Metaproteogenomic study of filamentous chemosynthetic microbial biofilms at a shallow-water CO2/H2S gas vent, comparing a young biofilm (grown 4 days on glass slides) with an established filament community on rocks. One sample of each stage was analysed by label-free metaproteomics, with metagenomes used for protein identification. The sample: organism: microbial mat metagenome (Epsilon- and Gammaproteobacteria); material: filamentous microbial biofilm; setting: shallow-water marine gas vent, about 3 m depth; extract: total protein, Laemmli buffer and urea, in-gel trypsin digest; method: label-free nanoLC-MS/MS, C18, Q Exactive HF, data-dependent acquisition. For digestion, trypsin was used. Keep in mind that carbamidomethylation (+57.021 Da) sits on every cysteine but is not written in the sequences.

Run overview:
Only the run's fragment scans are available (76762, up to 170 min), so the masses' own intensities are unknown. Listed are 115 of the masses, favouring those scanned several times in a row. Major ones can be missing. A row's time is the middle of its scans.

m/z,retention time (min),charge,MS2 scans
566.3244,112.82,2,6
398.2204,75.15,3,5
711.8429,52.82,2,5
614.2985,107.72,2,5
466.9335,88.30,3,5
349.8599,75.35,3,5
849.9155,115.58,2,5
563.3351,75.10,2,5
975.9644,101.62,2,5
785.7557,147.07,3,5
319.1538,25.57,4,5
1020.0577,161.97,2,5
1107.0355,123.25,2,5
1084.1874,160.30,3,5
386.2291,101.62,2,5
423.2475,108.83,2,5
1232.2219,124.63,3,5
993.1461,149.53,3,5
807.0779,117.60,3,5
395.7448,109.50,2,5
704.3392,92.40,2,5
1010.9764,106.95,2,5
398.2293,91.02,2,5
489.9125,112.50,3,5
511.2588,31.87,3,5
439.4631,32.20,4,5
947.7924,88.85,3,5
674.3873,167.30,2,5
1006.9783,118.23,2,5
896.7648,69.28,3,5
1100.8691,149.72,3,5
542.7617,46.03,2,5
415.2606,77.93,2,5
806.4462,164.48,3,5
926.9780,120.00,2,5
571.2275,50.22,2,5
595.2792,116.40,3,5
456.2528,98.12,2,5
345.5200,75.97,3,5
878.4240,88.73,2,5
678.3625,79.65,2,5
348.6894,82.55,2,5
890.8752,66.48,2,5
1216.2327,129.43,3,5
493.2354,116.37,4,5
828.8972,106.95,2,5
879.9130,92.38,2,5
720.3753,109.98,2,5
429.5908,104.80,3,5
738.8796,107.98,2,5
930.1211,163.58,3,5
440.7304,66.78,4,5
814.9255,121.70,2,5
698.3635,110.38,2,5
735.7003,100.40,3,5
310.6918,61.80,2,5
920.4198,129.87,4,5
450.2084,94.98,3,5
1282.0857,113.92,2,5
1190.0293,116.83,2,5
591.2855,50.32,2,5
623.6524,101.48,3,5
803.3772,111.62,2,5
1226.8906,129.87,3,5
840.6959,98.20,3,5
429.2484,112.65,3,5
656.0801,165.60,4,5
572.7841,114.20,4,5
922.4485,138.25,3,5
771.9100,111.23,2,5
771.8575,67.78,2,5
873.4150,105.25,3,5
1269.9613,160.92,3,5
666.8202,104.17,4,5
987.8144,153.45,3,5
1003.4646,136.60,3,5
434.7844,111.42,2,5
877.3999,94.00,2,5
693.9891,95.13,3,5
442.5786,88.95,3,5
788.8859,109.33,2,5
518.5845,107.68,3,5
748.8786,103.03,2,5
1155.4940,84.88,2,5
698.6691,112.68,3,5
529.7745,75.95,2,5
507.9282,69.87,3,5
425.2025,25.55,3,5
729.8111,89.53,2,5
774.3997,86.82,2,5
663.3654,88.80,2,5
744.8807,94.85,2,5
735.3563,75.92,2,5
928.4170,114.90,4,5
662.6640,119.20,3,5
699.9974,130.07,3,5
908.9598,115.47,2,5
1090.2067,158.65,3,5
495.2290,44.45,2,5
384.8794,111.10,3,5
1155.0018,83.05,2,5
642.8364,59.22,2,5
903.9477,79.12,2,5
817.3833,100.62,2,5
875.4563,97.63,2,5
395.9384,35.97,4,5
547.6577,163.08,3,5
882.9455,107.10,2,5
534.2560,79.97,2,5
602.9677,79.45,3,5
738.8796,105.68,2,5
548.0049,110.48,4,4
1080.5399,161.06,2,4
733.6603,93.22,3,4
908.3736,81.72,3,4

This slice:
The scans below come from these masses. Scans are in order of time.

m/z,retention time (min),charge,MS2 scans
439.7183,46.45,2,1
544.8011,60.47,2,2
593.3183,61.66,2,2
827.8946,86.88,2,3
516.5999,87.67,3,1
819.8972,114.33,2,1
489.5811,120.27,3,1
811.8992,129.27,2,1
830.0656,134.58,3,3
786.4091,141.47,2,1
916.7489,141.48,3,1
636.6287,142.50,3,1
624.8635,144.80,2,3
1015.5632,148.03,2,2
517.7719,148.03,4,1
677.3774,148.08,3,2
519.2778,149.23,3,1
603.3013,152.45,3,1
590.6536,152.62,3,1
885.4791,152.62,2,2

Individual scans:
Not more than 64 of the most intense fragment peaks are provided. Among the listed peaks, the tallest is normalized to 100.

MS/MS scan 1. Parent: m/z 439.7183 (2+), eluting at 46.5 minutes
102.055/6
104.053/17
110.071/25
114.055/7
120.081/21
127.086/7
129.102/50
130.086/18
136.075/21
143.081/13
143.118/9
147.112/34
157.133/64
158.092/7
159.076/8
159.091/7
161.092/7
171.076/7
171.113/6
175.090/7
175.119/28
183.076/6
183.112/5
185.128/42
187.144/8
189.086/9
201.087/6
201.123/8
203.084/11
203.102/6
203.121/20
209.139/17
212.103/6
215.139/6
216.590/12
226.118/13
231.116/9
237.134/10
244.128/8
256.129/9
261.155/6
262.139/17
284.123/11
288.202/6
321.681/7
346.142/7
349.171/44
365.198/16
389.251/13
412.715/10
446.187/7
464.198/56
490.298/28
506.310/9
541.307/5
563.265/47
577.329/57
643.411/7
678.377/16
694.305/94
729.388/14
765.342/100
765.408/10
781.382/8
Putative peptide: LAMVDSDK (0.99)
Assigned peaks: 765.342 = y7, 694.305 = y6, 157.133 = a2, 464.198 = y4, 129.102 = y1-H2O, 563.265 = y5, 349.171 = y3, 185.128 = b2, 147.112 = y1, 203.121 = int MV-CO, 130.086 = y1-NH3, 262.139 = y2, 104.053 = immonium M, 203.084 = int AM, 231.116 = int MV, 244.128 = y2-H2O, 346.142 = int MVD, 446.187 = y4-H2O, 175.090 = int AM-CO

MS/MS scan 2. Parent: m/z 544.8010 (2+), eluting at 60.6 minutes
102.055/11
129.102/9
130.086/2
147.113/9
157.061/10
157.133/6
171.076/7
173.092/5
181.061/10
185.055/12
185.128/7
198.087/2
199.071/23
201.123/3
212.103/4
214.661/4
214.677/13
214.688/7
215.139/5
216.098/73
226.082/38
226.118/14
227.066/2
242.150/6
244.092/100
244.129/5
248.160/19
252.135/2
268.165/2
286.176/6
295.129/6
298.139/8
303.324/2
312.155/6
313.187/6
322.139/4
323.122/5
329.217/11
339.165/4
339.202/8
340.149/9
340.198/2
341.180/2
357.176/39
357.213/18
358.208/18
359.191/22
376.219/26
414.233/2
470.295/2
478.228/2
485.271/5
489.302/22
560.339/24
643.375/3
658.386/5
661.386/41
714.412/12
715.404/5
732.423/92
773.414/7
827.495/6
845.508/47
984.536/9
Putative peptide: NEIATAIQTK (0.99)
Assigned peaks: 244.092 = b2, 732.423 = y7, 216.098 = a2, 845.508 = y8, 661.386 = y6, 357.176 = b3, 226.082 = b2-H2O, 376.219 = y3, 560.339 = y5, 359.191 = y3-NH3, 489.302 = y4, 248.160 = y2, 358.208 = y3-H2O, 357.213 = int IATA, 226.118 = int ATA-H2O, 714.412 = y7-H2O, 102.055 = immonium E, 147.113 = y1, 129.102 = y1-H2O, 340.149 = b3-NH3, 185.128 = int IA, 242.150 = int IQ, 286.176 = int IAT, 313.187 = int AIQ, 827.495 = y8-H2O, 157.133 = int IA-CO, 244.129 = int ATA, 173.092 = int AT, 339.165 = b3-H2O, 643.375 = y6-H2O, 130.086 = y1-NH3, 268.165 = int IAT-H2O, 227.066 = b2-NH3, 414.233 = int TAIQ

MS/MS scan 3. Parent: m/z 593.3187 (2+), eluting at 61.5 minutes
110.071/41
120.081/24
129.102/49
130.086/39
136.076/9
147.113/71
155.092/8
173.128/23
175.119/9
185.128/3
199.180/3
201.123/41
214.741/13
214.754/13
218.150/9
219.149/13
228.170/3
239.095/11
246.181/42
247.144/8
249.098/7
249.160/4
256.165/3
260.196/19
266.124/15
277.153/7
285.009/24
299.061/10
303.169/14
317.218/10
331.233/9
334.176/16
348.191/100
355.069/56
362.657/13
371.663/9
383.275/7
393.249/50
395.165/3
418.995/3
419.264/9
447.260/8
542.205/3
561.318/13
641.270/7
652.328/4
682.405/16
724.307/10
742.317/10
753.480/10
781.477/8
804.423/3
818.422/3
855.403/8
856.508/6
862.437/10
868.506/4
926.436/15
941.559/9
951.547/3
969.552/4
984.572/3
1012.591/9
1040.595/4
Putative peptide: HQEM(+15.99)VTIAIK (0.99)
Assigned peaks: 147.113 = y1, 129.102 = y1-H2O, 110.071 = immonium H, 130.086 = y1-NH3, 260.196 = y2, 926.436 = b8, 266.124 = b2, 362.657 = b6-H2O(2+), 561.318 = p-CH4SO(2+), 862.437 = b8-CH4SO, 742.317 = b6, 724.307 = b6-H2O, 371.663 = b6(2+), 331.233 = y3, 855.403 = b7, 249.098 = b2-NH3, 641.270 = b5, 856.508 = y8-CH4SO, 984.572 = y9-CH4SO, 542.205 = b4, 395.165 = b3

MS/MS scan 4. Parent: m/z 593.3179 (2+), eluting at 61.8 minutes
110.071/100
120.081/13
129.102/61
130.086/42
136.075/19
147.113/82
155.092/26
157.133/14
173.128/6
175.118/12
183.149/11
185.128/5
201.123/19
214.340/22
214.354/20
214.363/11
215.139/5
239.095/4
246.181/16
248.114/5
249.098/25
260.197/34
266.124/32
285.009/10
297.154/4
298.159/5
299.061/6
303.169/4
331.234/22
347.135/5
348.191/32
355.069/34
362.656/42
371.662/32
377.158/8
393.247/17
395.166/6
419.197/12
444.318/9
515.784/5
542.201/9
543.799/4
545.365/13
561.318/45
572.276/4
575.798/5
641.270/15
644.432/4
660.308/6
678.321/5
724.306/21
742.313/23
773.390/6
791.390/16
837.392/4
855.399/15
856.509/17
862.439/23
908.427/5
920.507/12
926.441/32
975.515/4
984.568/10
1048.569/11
Same precursor as scan 3 and at about the same time. Shared peaks include that scan's b5, b6, b6(2+), b7, b8, y1, y2 and y3.
Putative peptide: HQEM(+15.99)VTIAIK (0.99)
Assigned peaks: 110.071 = immonium H, 147.113 = y1, 129.102 = y1-H2O, 561.318 = p-CH4SO(2+), 130.086 = y1-NH3, 362.656 = b6-H2O(2+), 260.197 = y2, 371.662 = b6(2+), 926.441 = b8, 266.124 = b2, 249.098 = b2-NH3, 862.439 = b8-CH4SO, 742.313 = b6, 331.234 = y3, 724.306 = b6-H2O, 201.123 = int VT, 856.509 = y8-CH4SO, 855.399 = b7, 641.270 = b5, 157.133 = int IA-CO, 545.365 = y5, 920.507 = y8, 419.197 = b7-H2O(2+), 1048.569 = y9, 984.568 = y9-CH4SO, 542.201 = b4, 444.318 = y4, 377.158 = b3-H2O, 395.166 = b3, 173.128 = int VT-CO, 185.128 = int IA, 248.114 = b2-H2O, 908.427 = b8-H2O, 678.321 = b6-CH4SO, 515.784 = y9-H2O(2+), 215.139 = int TI, 644.432 = y6, 837.392 = b7-H2O

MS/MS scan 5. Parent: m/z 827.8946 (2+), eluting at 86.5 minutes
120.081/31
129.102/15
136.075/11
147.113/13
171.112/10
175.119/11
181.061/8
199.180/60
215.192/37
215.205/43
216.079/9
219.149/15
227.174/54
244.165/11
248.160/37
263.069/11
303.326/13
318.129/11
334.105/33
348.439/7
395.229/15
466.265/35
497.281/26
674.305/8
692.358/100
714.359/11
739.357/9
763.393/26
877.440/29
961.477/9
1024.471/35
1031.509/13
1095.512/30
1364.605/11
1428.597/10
Putative peptide: ILADM(+15.99)AM(+15.99)NAPEAFTK (0.99)
Assigned peaks: 692.358 = y6, 199.180 = a2, 227.174 = b2, 248.160 = y2, 1024.471 = y9, 466.265 = y4, 334.105 = int ADM(+15.99), 120.081 = immonium F, 1095.512 = y10, 877.440 = y8, 763.393 = y7, 129.102 = y1-H2O, 395.229 = y3, 147.113 = y1, 1031.509 = y10-CH4SO, 1364.605 = y13-CH4SO, 263.069 = int DM(+15.99), 1428.597 = y13

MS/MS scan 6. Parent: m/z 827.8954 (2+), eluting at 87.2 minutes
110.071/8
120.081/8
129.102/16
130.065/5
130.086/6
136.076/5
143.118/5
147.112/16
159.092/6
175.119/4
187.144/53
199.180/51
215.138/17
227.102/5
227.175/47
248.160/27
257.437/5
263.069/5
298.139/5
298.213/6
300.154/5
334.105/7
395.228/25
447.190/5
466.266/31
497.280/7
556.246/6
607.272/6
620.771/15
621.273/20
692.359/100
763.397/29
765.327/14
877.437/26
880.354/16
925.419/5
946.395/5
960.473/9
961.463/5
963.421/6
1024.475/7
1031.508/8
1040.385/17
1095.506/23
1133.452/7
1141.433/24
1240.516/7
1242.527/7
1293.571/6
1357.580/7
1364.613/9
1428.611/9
Same precursor as scan 5. Shared peaks include that scan's y3, y4, y6, y7, y8, y9, y10 and y13.
Putative peptide: ILADM(+15.99)AM(+15.99)NAPEAFTK (0.99)
Assigned peaks: 692.359 = y6, 199.180 = a2, 227.175 = b2, 466.266 = y4, 763.397 = y7, 248.160 = y2, 877.437 = y8, 395.228 = y3, 1095.506 = y10, 147.112 = y1, 129.102 = y1-H2O, 960.473 = y9-CH4SO, 1364.613 = y13-CH4SO, 1428.611 = y13, 1031.508 = y10-CH4SO, 120.081 = immonium F, 334.105 = int ADM(+15.99), 1024.475 = y9, 1357.580 = y12, 298.213 = b3, 963.421 = b9, 1293.571 = y12-CH4SO, 130.086 = y1-NH3, 227.102 = int PE, 298.139 = int APE, 300.154 = int LAD, 263.069 = int DM(+15.99), 946.395 = b9-NH3, 447.190 = int LADM(+15.99)

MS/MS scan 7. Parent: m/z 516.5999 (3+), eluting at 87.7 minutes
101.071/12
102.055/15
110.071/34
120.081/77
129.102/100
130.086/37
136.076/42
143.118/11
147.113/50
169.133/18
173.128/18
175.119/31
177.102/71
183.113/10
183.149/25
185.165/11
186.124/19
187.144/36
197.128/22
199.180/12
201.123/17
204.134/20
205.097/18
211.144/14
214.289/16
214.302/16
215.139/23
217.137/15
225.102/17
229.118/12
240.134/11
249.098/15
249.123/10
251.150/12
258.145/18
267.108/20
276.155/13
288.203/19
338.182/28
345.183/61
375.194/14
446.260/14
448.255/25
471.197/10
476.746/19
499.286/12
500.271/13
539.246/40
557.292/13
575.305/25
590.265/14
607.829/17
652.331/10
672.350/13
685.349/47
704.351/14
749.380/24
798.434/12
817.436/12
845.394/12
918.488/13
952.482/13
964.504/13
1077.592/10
Putative peptide: no reliable match

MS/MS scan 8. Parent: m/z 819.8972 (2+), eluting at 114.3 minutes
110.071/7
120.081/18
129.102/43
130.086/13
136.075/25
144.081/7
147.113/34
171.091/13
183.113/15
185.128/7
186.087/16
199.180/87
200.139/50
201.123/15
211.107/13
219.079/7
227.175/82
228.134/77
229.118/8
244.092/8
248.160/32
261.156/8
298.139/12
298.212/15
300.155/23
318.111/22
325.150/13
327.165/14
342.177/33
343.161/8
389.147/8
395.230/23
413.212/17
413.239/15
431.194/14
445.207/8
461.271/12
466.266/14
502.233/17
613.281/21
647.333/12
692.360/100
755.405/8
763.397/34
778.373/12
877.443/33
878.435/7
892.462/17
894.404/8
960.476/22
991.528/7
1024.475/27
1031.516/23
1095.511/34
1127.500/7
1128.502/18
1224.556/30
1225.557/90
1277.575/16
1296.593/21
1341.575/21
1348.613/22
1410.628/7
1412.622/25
Against scan 5, the neutral mass is about 15.99 Da lighter. Recurring here: scan 5's y2, y3, y4, y6, y7, y8, y9 and y10. Shifted by that mass: scan 5's y13 to 1412.622.
Putative peptide: ILADMAM(+15.99)NAPEAFTK (0.99)
Assigned peaks: 692.360 = y6, 199.180 = a2, 227.175 = b2, 129.102 = y1-H2O, 147.113 = y1, 1095.511 = y10, 763.397 = y7, 877.443 = y8, 248.160 = y2, 1024.475 = y9, 1412.622 = y13, 300.155 = int LAD, 395.230 = y3, 1031.516 = y10-CH4SO, 318.111 = int ADM, 960.476 = y9-CH4SO, 1348.613 = y13-CH4SO, 1341.575 = y12, 120.081 = immonium F, 186.087 = int NA, 1277.575 = y12-CH4SO, 298.212 = b3, 413.239 = b4, 466.266 = y4, 431.194 = int LADM, 130.086 = y1-NH3, 298.139 = int APE, 389.147 = int ADMA, 445.207 = int PEAF, 185.128 = int LA, 219.079 = int AM(+15.99)

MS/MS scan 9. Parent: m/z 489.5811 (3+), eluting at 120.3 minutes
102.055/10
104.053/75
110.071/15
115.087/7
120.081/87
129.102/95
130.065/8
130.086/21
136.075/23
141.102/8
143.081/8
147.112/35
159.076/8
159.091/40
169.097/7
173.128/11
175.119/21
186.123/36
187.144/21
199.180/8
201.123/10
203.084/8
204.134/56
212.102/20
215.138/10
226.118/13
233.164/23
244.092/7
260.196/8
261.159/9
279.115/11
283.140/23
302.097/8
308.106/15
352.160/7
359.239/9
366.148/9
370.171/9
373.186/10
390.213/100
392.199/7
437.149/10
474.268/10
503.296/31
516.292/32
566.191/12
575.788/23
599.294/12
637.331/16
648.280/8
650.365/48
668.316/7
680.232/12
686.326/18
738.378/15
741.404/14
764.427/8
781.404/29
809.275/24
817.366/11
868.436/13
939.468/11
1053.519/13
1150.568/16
Putative peptide: MGKPNASMFIWGK (0.99)
Assigned peaks: 390.213 = y3, 129.102 = y1-H2O, 120.081 = immonium F, 104.053 = immonium M, 204.134 = y2, 650.365 = y5, 159.091 = immonium W, 186.123 = y2-H2O, 147.112 = y1, 503.296 = y4, 781.404 = y6, 575.788 = y10(2+), 283.140 = int PNA, 233.164 = int FI-CO, 130.086 = y1-NH3, 212.102 = int PN, 686.326 = b7, 1150.568 = y10, 868.436 = y7, 1053.519 = y9, 599.294 = b6, 279.115 = int MF, 939.468 = y8, 817.366 = b8, 373.186 = y3-NH3, 370.171 = int PNAS, 366.148 = int SMF, 261.159 = int FI, 159.076 = int AS, 648.280 = int PNASMF, 392.199 = int MFI, 668.316 = b7-H2O

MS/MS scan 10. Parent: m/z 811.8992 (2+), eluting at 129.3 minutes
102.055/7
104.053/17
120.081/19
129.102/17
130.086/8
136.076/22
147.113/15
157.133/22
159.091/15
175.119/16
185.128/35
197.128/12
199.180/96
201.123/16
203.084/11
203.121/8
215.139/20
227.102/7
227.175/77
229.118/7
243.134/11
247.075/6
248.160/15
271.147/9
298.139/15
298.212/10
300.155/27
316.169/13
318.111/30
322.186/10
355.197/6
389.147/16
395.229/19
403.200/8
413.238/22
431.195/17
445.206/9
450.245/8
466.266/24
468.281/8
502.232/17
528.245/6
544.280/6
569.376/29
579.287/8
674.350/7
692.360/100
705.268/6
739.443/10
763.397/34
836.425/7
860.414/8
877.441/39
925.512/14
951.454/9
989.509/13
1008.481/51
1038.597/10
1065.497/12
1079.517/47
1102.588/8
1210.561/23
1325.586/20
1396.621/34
Compared with scan 8, this peptide measures about 16.00 Da lighter. Shared peaks include scan 8's b4, y1, y2, y3, y4, y6, y7 and y8. Shifted by that mass: scan 8's y9 to 1008.481, y10 to 1079.517, y12 to 1325.586, y13 to 1396.621.
Putative peptide: ILADMAMNAPEAFTK (0.99)
Assigned peaks: 692.360 = y6, 199.180 = a2, 227.175 = b2, 1008.481 = y9, 1079.517 = y10, 877.441 = y8, 185.128 = int LA, 763.397 = y7, 1396.621 = y13, 318.111 = int ADM, 300.155 = int LAD, 466.266 = y4, 1210.561 = y11, 157.133 = int LA-CO, 413.238 = b4, 1325.586 = y12, 120.081 = immonium F, 395.229 = y3, 431.195 = int LADM, 129.102 = y1-H2O, 104.053 = immonium M, 389.147 = int ADMA, 147.113 = y1, 298.139 = int APE, 248.160 = y2, 203.084 = int MA, 298.212 = b3, 445.206 = int PEAF, 130.086 = y1-NH3, 227.102 = int PE, 674.350 = y6-H2O, 102.055 = immonium E, 247.075 = int DM, 544.280 = b5
Likely co-fragmented peptide: ELEWNDSAVEGAFR (2+, m/z 811.88): 175.119 = y1, 243.134 = b2, 322.186 = y2, 450.245 = y4, 579.287 = y5, 836.425 = y8, 951.454 = y9, 1065.497 = y10

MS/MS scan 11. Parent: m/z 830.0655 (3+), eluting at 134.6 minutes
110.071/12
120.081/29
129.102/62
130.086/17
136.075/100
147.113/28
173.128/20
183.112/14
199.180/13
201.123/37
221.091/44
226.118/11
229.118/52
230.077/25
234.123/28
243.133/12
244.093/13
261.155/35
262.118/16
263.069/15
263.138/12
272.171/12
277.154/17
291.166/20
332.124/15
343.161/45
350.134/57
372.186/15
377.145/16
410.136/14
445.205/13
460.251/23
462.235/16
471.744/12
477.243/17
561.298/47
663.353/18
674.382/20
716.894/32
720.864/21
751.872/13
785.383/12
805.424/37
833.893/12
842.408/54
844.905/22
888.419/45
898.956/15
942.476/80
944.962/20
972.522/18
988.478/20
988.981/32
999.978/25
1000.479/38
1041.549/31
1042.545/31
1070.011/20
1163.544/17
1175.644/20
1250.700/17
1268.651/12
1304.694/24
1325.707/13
Putative peptide: YGKYSLSGEYAYDRPFLWGSK picked at isotope +1 (0.90)
Assigned peaks: 136.075 = immonium Y, 129.102 = y1-H2O, 350.134 = int GEY, 888.419 = y15(2+), 221.091 = b2, 988.981 = y17(2+)+i, 120.081 = immonium F, 147.113 = y1, 844.905 = y14(2+), 988.478 = y17(2+), 944.962 = y16(2+), 291.166 = y3, 1070.011 = y18(2+), 477.243 = y4, 130.086 = y1-NH3, 332.124 = int GEY-H2O, 751.872 = y12(2+)

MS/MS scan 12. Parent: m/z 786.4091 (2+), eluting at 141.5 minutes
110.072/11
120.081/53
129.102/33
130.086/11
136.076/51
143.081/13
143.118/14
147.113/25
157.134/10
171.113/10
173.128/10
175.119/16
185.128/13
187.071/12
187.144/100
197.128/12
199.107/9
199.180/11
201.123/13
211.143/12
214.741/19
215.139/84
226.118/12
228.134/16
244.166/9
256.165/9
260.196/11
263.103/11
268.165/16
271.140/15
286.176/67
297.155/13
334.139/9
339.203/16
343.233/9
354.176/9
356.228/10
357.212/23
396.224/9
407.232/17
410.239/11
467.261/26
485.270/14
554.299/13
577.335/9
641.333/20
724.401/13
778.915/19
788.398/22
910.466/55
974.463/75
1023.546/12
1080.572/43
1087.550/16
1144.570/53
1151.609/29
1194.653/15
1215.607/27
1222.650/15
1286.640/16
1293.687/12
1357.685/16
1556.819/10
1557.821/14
Putative peptide: TLAAAGIGEFSFM(+15.99)LK (0.99)
Assigned peaks: 187.144 = a2, 215.139 = b2, 974.463 = y8, 286.176 = b3, 910.466 = y8-CH4SO, 120.081 = immonium F, 1144.570 = y10, 1080.572 = y10-CH4SO, 129.102 = y1-H2O, 1151.609 = y11-CH4SO, 1215.607 = y11, 467.261 = b6-H2O, 147.113 = y1, 357.212 = b4, 788.398 = y6, 641.333 = y5, 407.232 = y3, 339.203 = b4-H2O, 1087.550 = y9, 268.165 = b3-H2O, 1357.685 = y13, 1286.640 = y12, 228.134 = int GIG, 271.140 = int AAAG, 1222.650 = y12-CH4SO, 143.118 = int GI-CO, 485.270 = b6, 185.128 = int LA, 143.081 = int AA, 554.299 = y4, 724.401 = y6-CH4SO, 1023.546 = y9-CH4SO, 187.071 = int GE, 1293.687 = y13-CH4SO, 197.128 = b2-H2O, 130.086 = y1-NH3, 410.239 = b5-H2O, 260.196 = y2, 171.113 = int GI, 157.134 = int LA-CO, 334.139 = int GEF, 343.233 = y3-CH4SO, 577.335 = y5-CH4SO, 256.165 = int LAA

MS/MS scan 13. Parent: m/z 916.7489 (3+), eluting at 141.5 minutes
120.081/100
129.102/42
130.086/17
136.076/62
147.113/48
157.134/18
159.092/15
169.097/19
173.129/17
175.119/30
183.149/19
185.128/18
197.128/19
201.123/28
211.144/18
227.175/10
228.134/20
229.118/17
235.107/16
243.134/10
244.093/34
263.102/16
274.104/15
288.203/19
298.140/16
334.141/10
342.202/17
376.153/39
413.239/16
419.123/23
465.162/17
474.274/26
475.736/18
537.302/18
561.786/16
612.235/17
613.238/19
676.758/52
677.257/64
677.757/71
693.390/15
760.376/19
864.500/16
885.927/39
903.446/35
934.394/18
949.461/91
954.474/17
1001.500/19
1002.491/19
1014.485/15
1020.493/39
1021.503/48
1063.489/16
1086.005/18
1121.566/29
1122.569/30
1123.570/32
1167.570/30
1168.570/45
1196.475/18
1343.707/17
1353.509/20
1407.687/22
Putative peptide: M(+15.99)SDADREICEELLFAPDDQSLFK picked at isotope +3 (0.85)
Assigned peaks: 120.081 = immonium F, 949.461 = y8, 677.757 = b11(2+)+2i, 677.257 = b11(2+)+i, 676.758 = b11(2+), 147.113 = y1, 1021.503 = y9+i, 1168.570 = y10+i, 129.102 = y1-H2O, 1020.493 = y9, 1167.570 = y10, 419.123 = int CEE, 1002.491 = y9-H2O, 934.394 = b8, 612.235 = b10(2+), 130.086 = y1-NH3, 274.104 = int SDA

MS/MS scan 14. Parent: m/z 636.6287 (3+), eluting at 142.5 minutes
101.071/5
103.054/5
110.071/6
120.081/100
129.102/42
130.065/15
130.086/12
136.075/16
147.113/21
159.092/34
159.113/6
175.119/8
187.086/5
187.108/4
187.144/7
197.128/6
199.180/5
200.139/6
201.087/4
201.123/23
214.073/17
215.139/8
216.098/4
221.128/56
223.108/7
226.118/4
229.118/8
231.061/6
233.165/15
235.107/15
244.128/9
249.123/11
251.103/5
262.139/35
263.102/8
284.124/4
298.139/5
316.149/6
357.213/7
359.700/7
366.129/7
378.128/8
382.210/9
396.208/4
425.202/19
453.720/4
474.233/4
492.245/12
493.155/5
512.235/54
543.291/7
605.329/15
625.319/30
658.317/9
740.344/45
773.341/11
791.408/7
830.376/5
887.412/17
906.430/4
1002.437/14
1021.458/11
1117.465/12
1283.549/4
Putative peptide: TFKDLWDDFDISYDK (0.99)
Assigned peaks: 120.081 = immonium F, 221.128 = a2, 512.235 = y4, 740.344 = y6, 129.102 = y1-H2O, 262.139 = y2, 159.092 = immonium W, 625.319 = y5, 201.123 = int IS, 147.113 = y1, 425.202 = y3, 887.412 = y7, 136.075 = immonium Y, 605.329 = b5, 235.107 = int DF-CO, 1002.437 = y8, 1117.465 = y9, 130.086 = y1-NH3, 492.245 = b4, 249.123 = b2, 1021.458 = b8, 244.128 = y2-H2O, 229.118 = int DL, 378.128 = int DDF, 263.102 = int DF, 366.129 = int SYD, 791.408 = b6, 223.108 = int SY-CO, 357.213 = int KDL, 543.291 = int KDLW, 231.061 = int DD, 316.149 = int DIS, 493.155 = int DDFD, 251.103 = int SY, 830.376 = y13(2+), 298.139 = int DIS-H2O, 474.233 = b4-H2O, 453.720 = b7(2+), 1283.549 = b10, 906.430 = b7, 396.208 = b6(2+)

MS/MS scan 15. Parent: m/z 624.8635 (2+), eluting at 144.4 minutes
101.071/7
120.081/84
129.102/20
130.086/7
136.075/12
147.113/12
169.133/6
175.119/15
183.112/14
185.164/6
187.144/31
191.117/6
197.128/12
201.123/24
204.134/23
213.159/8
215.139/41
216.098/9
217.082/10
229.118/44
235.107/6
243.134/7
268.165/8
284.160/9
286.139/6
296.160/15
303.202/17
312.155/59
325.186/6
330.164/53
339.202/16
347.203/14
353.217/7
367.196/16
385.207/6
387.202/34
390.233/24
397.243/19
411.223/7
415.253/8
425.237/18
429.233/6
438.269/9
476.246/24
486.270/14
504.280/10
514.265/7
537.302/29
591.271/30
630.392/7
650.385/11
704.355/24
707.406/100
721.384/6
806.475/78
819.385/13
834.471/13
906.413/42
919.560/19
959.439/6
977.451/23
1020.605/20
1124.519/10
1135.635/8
Putative peptide: LDTLVGLFSVGK (0.99)
Assigned peaks: 707.406 = y7, 120.081 = immonium F, 806.475 = y8, 312.155 = b3-H2O, 330.164 = b3, 229.118 = b2, 215.139 = int TL, 187.144 = int TL-CO, 537.302 = y5, 390.233 = y4, 201.123 = a2, 204.134 = y2, 129.102 = y1-H2O, 1020.605 = y10, 919.560 = y9, 425.237 = b4-H2O, 303.202 = y3, 197.128 = int TL-H2O, 147.113 = y1, 650.385 = y6, 217.082 = int DT, 213.159 = int LV, 1135.635 = y11, 130.086 = y1-NH3, 429.233 = int DTLV, 185.164 = int LV-CO, 235.107 = int FS
Likely co-fragmented peptide: ELAAFSQFASDLDEATR (3+, m/z 624.30): 175.119 = y1, 243.134 = b2, 347.203 = y3, 385.207 = b4, 476.246 = y4, 591.271 = y5, 704.355 = y6, 819.385 = y7, 906.413 = y8, 977.451 = y9, 1124.519 = y10

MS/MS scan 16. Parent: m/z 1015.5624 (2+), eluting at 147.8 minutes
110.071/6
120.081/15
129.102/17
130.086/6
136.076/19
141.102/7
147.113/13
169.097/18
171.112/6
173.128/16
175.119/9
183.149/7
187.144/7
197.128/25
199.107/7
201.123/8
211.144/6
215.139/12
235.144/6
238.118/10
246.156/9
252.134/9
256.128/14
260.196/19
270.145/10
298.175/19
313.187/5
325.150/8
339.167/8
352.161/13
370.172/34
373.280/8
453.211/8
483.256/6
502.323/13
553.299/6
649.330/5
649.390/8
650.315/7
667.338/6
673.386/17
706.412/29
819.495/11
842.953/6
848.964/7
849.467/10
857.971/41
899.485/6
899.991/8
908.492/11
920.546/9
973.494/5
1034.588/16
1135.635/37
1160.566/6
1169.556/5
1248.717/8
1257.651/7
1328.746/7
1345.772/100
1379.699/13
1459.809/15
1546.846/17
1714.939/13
Putative peptide: ITTPASNPITNTIGFEILK (0.99)
Assigned peaks: 1345.772 = y12, 857.971 = y16(2+), 1135.635 = y10, 370.172 = int PASN, 706.412 = y6, 197.128 = b2-H2O, 298.175 = b3-H2O, 260.196 = y2, 169.097 = int PA, 1546.846 = y14, 673.386 = y12(2+), 129.102 = y1-H2O, 1034.588 = y9, 1459.809 = y13, 120.081 = immonium F, 256.128 = int PAS, 1714.939 = y16, 502.323 = y4, 147.113 = y1, 215.139 = b2, 819.495 = y7, 908.492 = y17(2+), 849.467 = y16-H2O(2+)+i, 270.145 = int TPA, 238.118 = int PAS-H2O, 252.134 = int TPA-H2O, 920.546 = y8, 899.991 = y17-H2O(2+)+i, 1248.717 = y11, 373.280 = y3, 649.390 = y5, 183.149 = int PI-CO, 187.144 = a2, 199.107 = int TP, 1328.746 = y12-NH3, 848.964 = y16-H2O(2+), 141.102 = int PA-CO, 211.144 = int PI, 667.338 = b7-H2O, 899.485 = y17-H2O(2+), 553.299 = b6-H2O, 171.112 = int IG, 130.086 = y1-NH3

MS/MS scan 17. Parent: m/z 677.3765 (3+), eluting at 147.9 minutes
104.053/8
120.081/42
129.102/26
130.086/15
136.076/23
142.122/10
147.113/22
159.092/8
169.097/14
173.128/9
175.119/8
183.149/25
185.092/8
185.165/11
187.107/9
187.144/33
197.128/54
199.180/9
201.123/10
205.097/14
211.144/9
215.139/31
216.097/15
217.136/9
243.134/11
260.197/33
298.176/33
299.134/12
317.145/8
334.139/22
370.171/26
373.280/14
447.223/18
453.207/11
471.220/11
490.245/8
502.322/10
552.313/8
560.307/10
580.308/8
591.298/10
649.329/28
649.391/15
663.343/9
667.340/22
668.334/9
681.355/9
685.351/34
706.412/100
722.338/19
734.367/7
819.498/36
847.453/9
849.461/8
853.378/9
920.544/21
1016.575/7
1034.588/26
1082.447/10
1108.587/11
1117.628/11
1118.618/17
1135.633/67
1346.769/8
The same neutral mass as scan 16, in a different charge state and at about the same time. Shared peaks include scan 16's y3, y4, y5, y6, y7, y8, y9 and y10.
Putative peptide: ITTPASNPITNTIGFEILK (0.99)
Assigned peaks: 706.412 = y6, 1135.633 = y10, 197.128 = b2-H2O, 120.081 = immonium F, 819.498 = y7, 685.351 = b7, 298.176 = b3-H2O, 260.197 = y2, 187.144 = y3(2+), 215.139 = b2, 129.102 = y1-H2O, 1034.588 = y9, 370.171 = int PASN, 183.149 = int PI-CO, 667.340 = b7-H2O, 147.113 = y1, 334.139 = int GFE, 920.544 = y8, 447.223 = int IGFE, 1118.618 = y10-NH3, 216.097 = int TN, 130.086 = y1-NH3, 649.391 = y5, 205.097 = int GF, 373.280 = y3, 169.097 = int PA, 299.134 = int SNP, 1117.628 = y10-H2O, 243.134 = int EI, 502.322 = y4, 211.144 = int PI, 317.145 = int TNT, 580.308 = int PASNPI, 849.461 = y16-NH3(2+), 1016.575 = y9-H2O

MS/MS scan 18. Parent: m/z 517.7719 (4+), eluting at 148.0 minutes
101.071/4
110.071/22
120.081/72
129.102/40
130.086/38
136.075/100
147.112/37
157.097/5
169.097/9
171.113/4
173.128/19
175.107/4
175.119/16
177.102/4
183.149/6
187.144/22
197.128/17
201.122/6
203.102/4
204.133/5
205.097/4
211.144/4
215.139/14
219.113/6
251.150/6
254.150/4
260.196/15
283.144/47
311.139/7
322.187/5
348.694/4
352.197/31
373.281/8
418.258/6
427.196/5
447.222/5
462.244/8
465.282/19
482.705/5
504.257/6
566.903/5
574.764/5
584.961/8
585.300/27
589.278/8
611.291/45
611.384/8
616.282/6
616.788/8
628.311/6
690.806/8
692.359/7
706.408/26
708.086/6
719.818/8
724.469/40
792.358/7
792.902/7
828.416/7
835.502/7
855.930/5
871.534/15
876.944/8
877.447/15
Putative peptide: ITTPASNPITNTIGFEILK with a calcium ion in place of two protons (+37.947 Da) (unlocalised) (0.40)
Assigned peaks: 120.081 = immonium F, 129.102 = y1-H2O, 130.086 = y1-NH3, 147.112 = y1, 187.144 = y3(2+), 197.128 = b2-H2O, 877.447 = y16(2+)+i, 260.196 = y2, 215.139 = b2, 876.944 = y16(2+), 373.281 = y3, 692.359 = y12(2+), 828.416 = y15(2+), 792.902 = y14(2+)

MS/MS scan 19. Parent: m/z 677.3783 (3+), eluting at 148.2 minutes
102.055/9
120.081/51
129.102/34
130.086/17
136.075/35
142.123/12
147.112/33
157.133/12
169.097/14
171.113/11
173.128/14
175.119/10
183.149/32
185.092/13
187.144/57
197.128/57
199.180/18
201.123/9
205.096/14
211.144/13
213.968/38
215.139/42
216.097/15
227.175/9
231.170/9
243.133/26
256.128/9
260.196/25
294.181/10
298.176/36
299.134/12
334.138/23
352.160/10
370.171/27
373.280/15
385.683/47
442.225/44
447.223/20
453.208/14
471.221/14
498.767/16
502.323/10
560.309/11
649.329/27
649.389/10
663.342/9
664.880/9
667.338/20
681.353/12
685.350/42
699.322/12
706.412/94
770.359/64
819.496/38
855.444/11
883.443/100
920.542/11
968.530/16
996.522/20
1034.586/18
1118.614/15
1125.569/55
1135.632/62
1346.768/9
Same neutral mass as scan 16, in a different charge state and at about the same time. The peaks in common include scan 16's y3, y4, y5, y6, y7, y8, y9 and y10.
Putative peptide: ITTPASNPITNTIGFEILK (0.99)
Assigned peaks: 706.412 = y6, 1135.632 = y10, 187.144 = y3(2+), 197.128 = b2-H2O, 120.081 = immonium F, 215.139 = b2, 685.350 = b7, 819.496 = y7, 298.176 = b3-H2O, 129.102 = y1-H2O, 147.112 = y1, 183.149 = int PI-CO, 370.171 = int PASN, 243.133 = int EI, 260.196 = y2, 334.138 = int GFE, 447.223 = int IGFE, 667.338 = b7-H2O, 1034.586 = y9, 199.180 = int IL-CO, 130.086 = y1-NH3, 373.280 = y3, 216.097 = int TN, 1118.614 = y10-NH3, 205.096 = int GF, 169.097 = int PA, 211.144 = int PI, 299.134 = int SNP, 920.542 = y8, 171.113 = int IG, 502.323 = y4, 649.389 = y5, 102.055 = immonium E, 664.880 = y12-NH3(2+), 256.128 = int PAS, 227.175 = int IL
Likely co-fragmented peptide: RGDAAPMAIIELV (2+, m/z 678.37): 231.170 = y2, 699.322 = b7, 770.359 = b8, 883.443 = b9, 996.522 = b10, 1125.569 = b11

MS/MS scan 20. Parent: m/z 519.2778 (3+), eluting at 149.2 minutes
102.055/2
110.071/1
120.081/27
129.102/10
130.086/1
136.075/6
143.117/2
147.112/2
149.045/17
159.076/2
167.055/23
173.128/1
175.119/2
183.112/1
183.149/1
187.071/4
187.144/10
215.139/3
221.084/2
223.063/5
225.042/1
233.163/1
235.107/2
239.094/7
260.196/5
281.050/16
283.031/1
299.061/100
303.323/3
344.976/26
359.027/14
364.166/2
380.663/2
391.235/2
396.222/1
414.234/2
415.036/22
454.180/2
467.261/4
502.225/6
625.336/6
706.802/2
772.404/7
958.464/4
Compared with scan 12, the neutral mass is about 15.99 Da lighter. Recurring here: that scan's b2, y1 and y2. Moved by the same mass: that scan's y3 to 391.235, y5 to 625.336, y6 to 772.404, y8 to 958.464.
Putative peptide: TLAAAGIGEFSFMLK (0.98)
Assigned peaks: 120.081 = immonium F, 187.144 = a2, 129.102 = y1-H2O, 772.404 = y6, 625.336 = y5, 260.196 = y2, 958.464 = y8, 467.261 = b6-H2O, 215.139 = b2, 102.055 = immonium E, 147.112 = y1, 391.235 = y3, 130.086 = y1-NH3

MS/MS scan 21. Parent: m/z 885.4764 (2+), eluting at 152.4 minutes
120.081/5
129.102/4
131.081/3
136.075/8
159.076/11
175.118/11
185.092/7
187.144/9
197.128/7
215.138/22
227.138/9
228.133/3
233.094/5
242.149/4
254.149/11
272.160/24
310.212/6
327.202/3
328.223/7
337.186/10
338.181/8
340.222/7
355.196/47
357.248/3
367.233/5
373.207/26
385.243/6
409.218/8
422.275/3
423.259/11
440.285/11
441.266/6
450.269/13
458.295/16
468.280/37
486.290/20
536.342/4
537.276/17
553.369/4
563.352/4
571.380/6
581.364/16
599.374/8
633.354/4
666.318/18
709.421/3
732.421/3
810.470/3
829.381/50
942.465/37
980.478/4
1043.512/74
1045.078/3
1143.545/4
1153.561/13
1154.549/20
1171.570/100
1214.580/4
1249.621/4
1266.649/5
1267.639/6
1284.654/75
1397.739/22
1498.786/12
Putative peptide: TGLTLLQTIYEQAYR (0.99)
Assigned peaks: 1171.570 = y9, 1284.654 = y10, 1043.512 = y8, 829.381 = y6, 355.196 = b4-H2O, 942.465 = y7, 468.280 = b5-H2O, 373.207 = b4, 272.160 = b3, 215.138 = int LT, 1397.739 = y11, 486.290 = b5, 1154.549 = y9-NH3, 666.318 = y5, 537.276 = y4, 581.364 = b6-H2O, 458.295 = a5, 1153.561 = y9-H2O, 1498.786 = y12, 175.118 = y1, 254.149 = b3-H2O, 159.076 = b2, 187.144 = int LT-CO, 599.374 = b6, 409.218 = y3, 338.181 = y2, 136.075 = immonium Y, 197.128 = int LT-H2O, 328.223 = int LTL, 310.212 = int LTL-H2O, 385.243 = int GLTL, 1267.639 = y10-NH3, 571.380 = a6, 1266.649 = y10-H2O, 242.149 = int LQ, 709.421 = b7-H2O, 810.470 = b8-H2O, 131.081 = a2

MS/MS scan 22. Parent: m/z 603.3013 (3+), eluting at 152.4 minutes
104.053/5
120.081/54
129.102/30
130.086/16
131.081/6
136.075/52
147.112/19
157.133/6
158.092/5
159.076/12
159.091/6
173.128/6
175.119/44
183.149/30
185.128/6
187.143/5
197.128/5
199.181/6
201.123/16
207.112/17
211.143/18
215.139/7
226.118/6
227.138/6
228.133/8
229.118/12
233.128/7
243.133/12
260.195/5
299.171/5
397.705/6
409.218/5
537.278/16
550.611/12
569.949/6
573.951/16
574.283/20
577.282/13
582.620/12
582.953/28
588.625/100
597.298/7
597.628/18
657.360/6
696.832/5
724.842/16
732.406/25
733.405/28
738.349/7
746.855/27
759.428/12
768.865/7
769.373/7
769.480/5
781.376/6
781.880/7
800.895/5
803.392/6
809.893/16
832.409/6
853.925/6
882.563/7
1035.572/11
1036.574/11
Putative peptide: TGLTLLQTIYEQAYR with a calcium ion in place of two protons (+37.947 Da) (unlocalised) (0.40)
Assigned peaks: 136.075 = immonium Y, 175.119 = y1, 597.628 = p-NH3(3+), 537.278 = y4, 550.611 = y13(3+), 159.076 = b2, 769.373 = y12(2+)+i, 597.298 = p-H2O(3+), 768.865 = y12(2+), 853.925 = y14(2+), 131.081 = a2, 158.092 = y1-NH3, 409.218 = y3

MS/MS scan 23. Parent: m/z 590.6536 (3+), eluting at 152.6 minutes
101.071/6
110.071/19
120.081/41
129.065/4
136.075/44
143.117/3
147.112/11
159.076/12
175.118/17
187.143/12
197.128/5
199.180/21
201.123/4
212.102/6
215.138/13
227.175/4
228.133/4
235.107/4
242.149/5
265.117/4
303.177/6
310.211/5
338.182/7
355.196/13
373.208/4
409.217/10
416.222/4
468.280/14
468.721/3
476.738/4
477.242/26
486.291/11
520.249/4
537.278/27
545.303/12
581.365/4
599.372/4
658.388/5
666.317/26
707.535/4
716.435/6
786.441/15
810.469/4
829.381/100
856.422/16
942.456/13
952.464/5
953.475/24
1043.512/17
The same neutral mass as scan 21, at another charge and at about the same time. Shared peaks include scan 21's y1, y2, y3, y4, y5, y6, y7 and y8.
Putative peptide: TGLTLLQTIYEQAYR (0.99)
Assigned peaks: 829.381 = y6, 136.075 = immonium Y, 537.278 = y4, 666.317 = y5, 199.180 = int LL-CO, 1043.512 = y8, 175.118 = y1, 468.280 = b5-H2O, 355.196 = b4-H2O, 215.138 = int LT, 942.456 = y7, 187.143 = int LT-CO, 159.076 = b2, 486.291 = b5, 409.217 = y3, 338.182 = y2, 101.071 = immonium Q, 242.149 = int LQ, 197.128 = int LT-H2O, 520.249 = y4-NH3, 599.372 = b6, 581.365 = b6-H2O, 810.469 = b8-H2O, 227.175 = int LL, 235.107 = int AY, 373.208 = b4

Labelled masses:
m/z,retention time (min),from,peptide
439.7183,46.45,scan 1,LAMVDSDK
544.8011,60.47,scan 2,NEIATAIQTK
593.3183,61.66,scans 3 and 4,HQEM(+15.99)VTIAIK
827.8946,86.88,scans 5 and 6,ILADM(+15.99)AM(+15.99)NAPEAFTK
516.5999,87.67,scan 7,unassigned
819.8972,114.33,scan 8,ILADMAM(+15.99)NAPEAFTK
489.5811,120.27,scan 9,MGKPNASMFIWGK
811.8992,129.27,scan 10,ILADMAMNAPEAFTK
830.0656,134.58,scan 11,YGKYSLSGEYAYDRPFLWGSK picked at isotope +1
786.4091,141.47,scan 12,TLAAAGIGEFSFM(+15.99)LK
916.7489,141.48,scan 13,M(+15.99)SDADREICEELLFAPDDQSLFK picked at isotope +3
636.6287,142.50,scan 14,TFKDLWDDFDISYDK
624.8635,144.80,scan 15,LDTLVGLFSVGK
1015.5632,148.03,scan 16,ITTPASNPITNTIGFEILK
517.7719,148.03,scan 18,ITTPASNPITNTIGFEILK + a calcium ion in place of two protons (+37.947 Da) (site open) (only a guess)
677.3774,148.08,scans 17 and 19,ITTPASNPITNTIGFEILK
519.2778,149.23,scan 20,TLAAAGIGEFSFMLK
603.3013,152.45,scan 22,"TGLTLLQTIYEQAYR, carrying a calcium ion in place of two protons (+37.947 Da) at an undetermined site (only a guess)"
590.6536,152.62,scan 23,TGLTLLQTIYEQAYR
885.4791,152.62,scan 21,TGLTLLQTIYEQAYR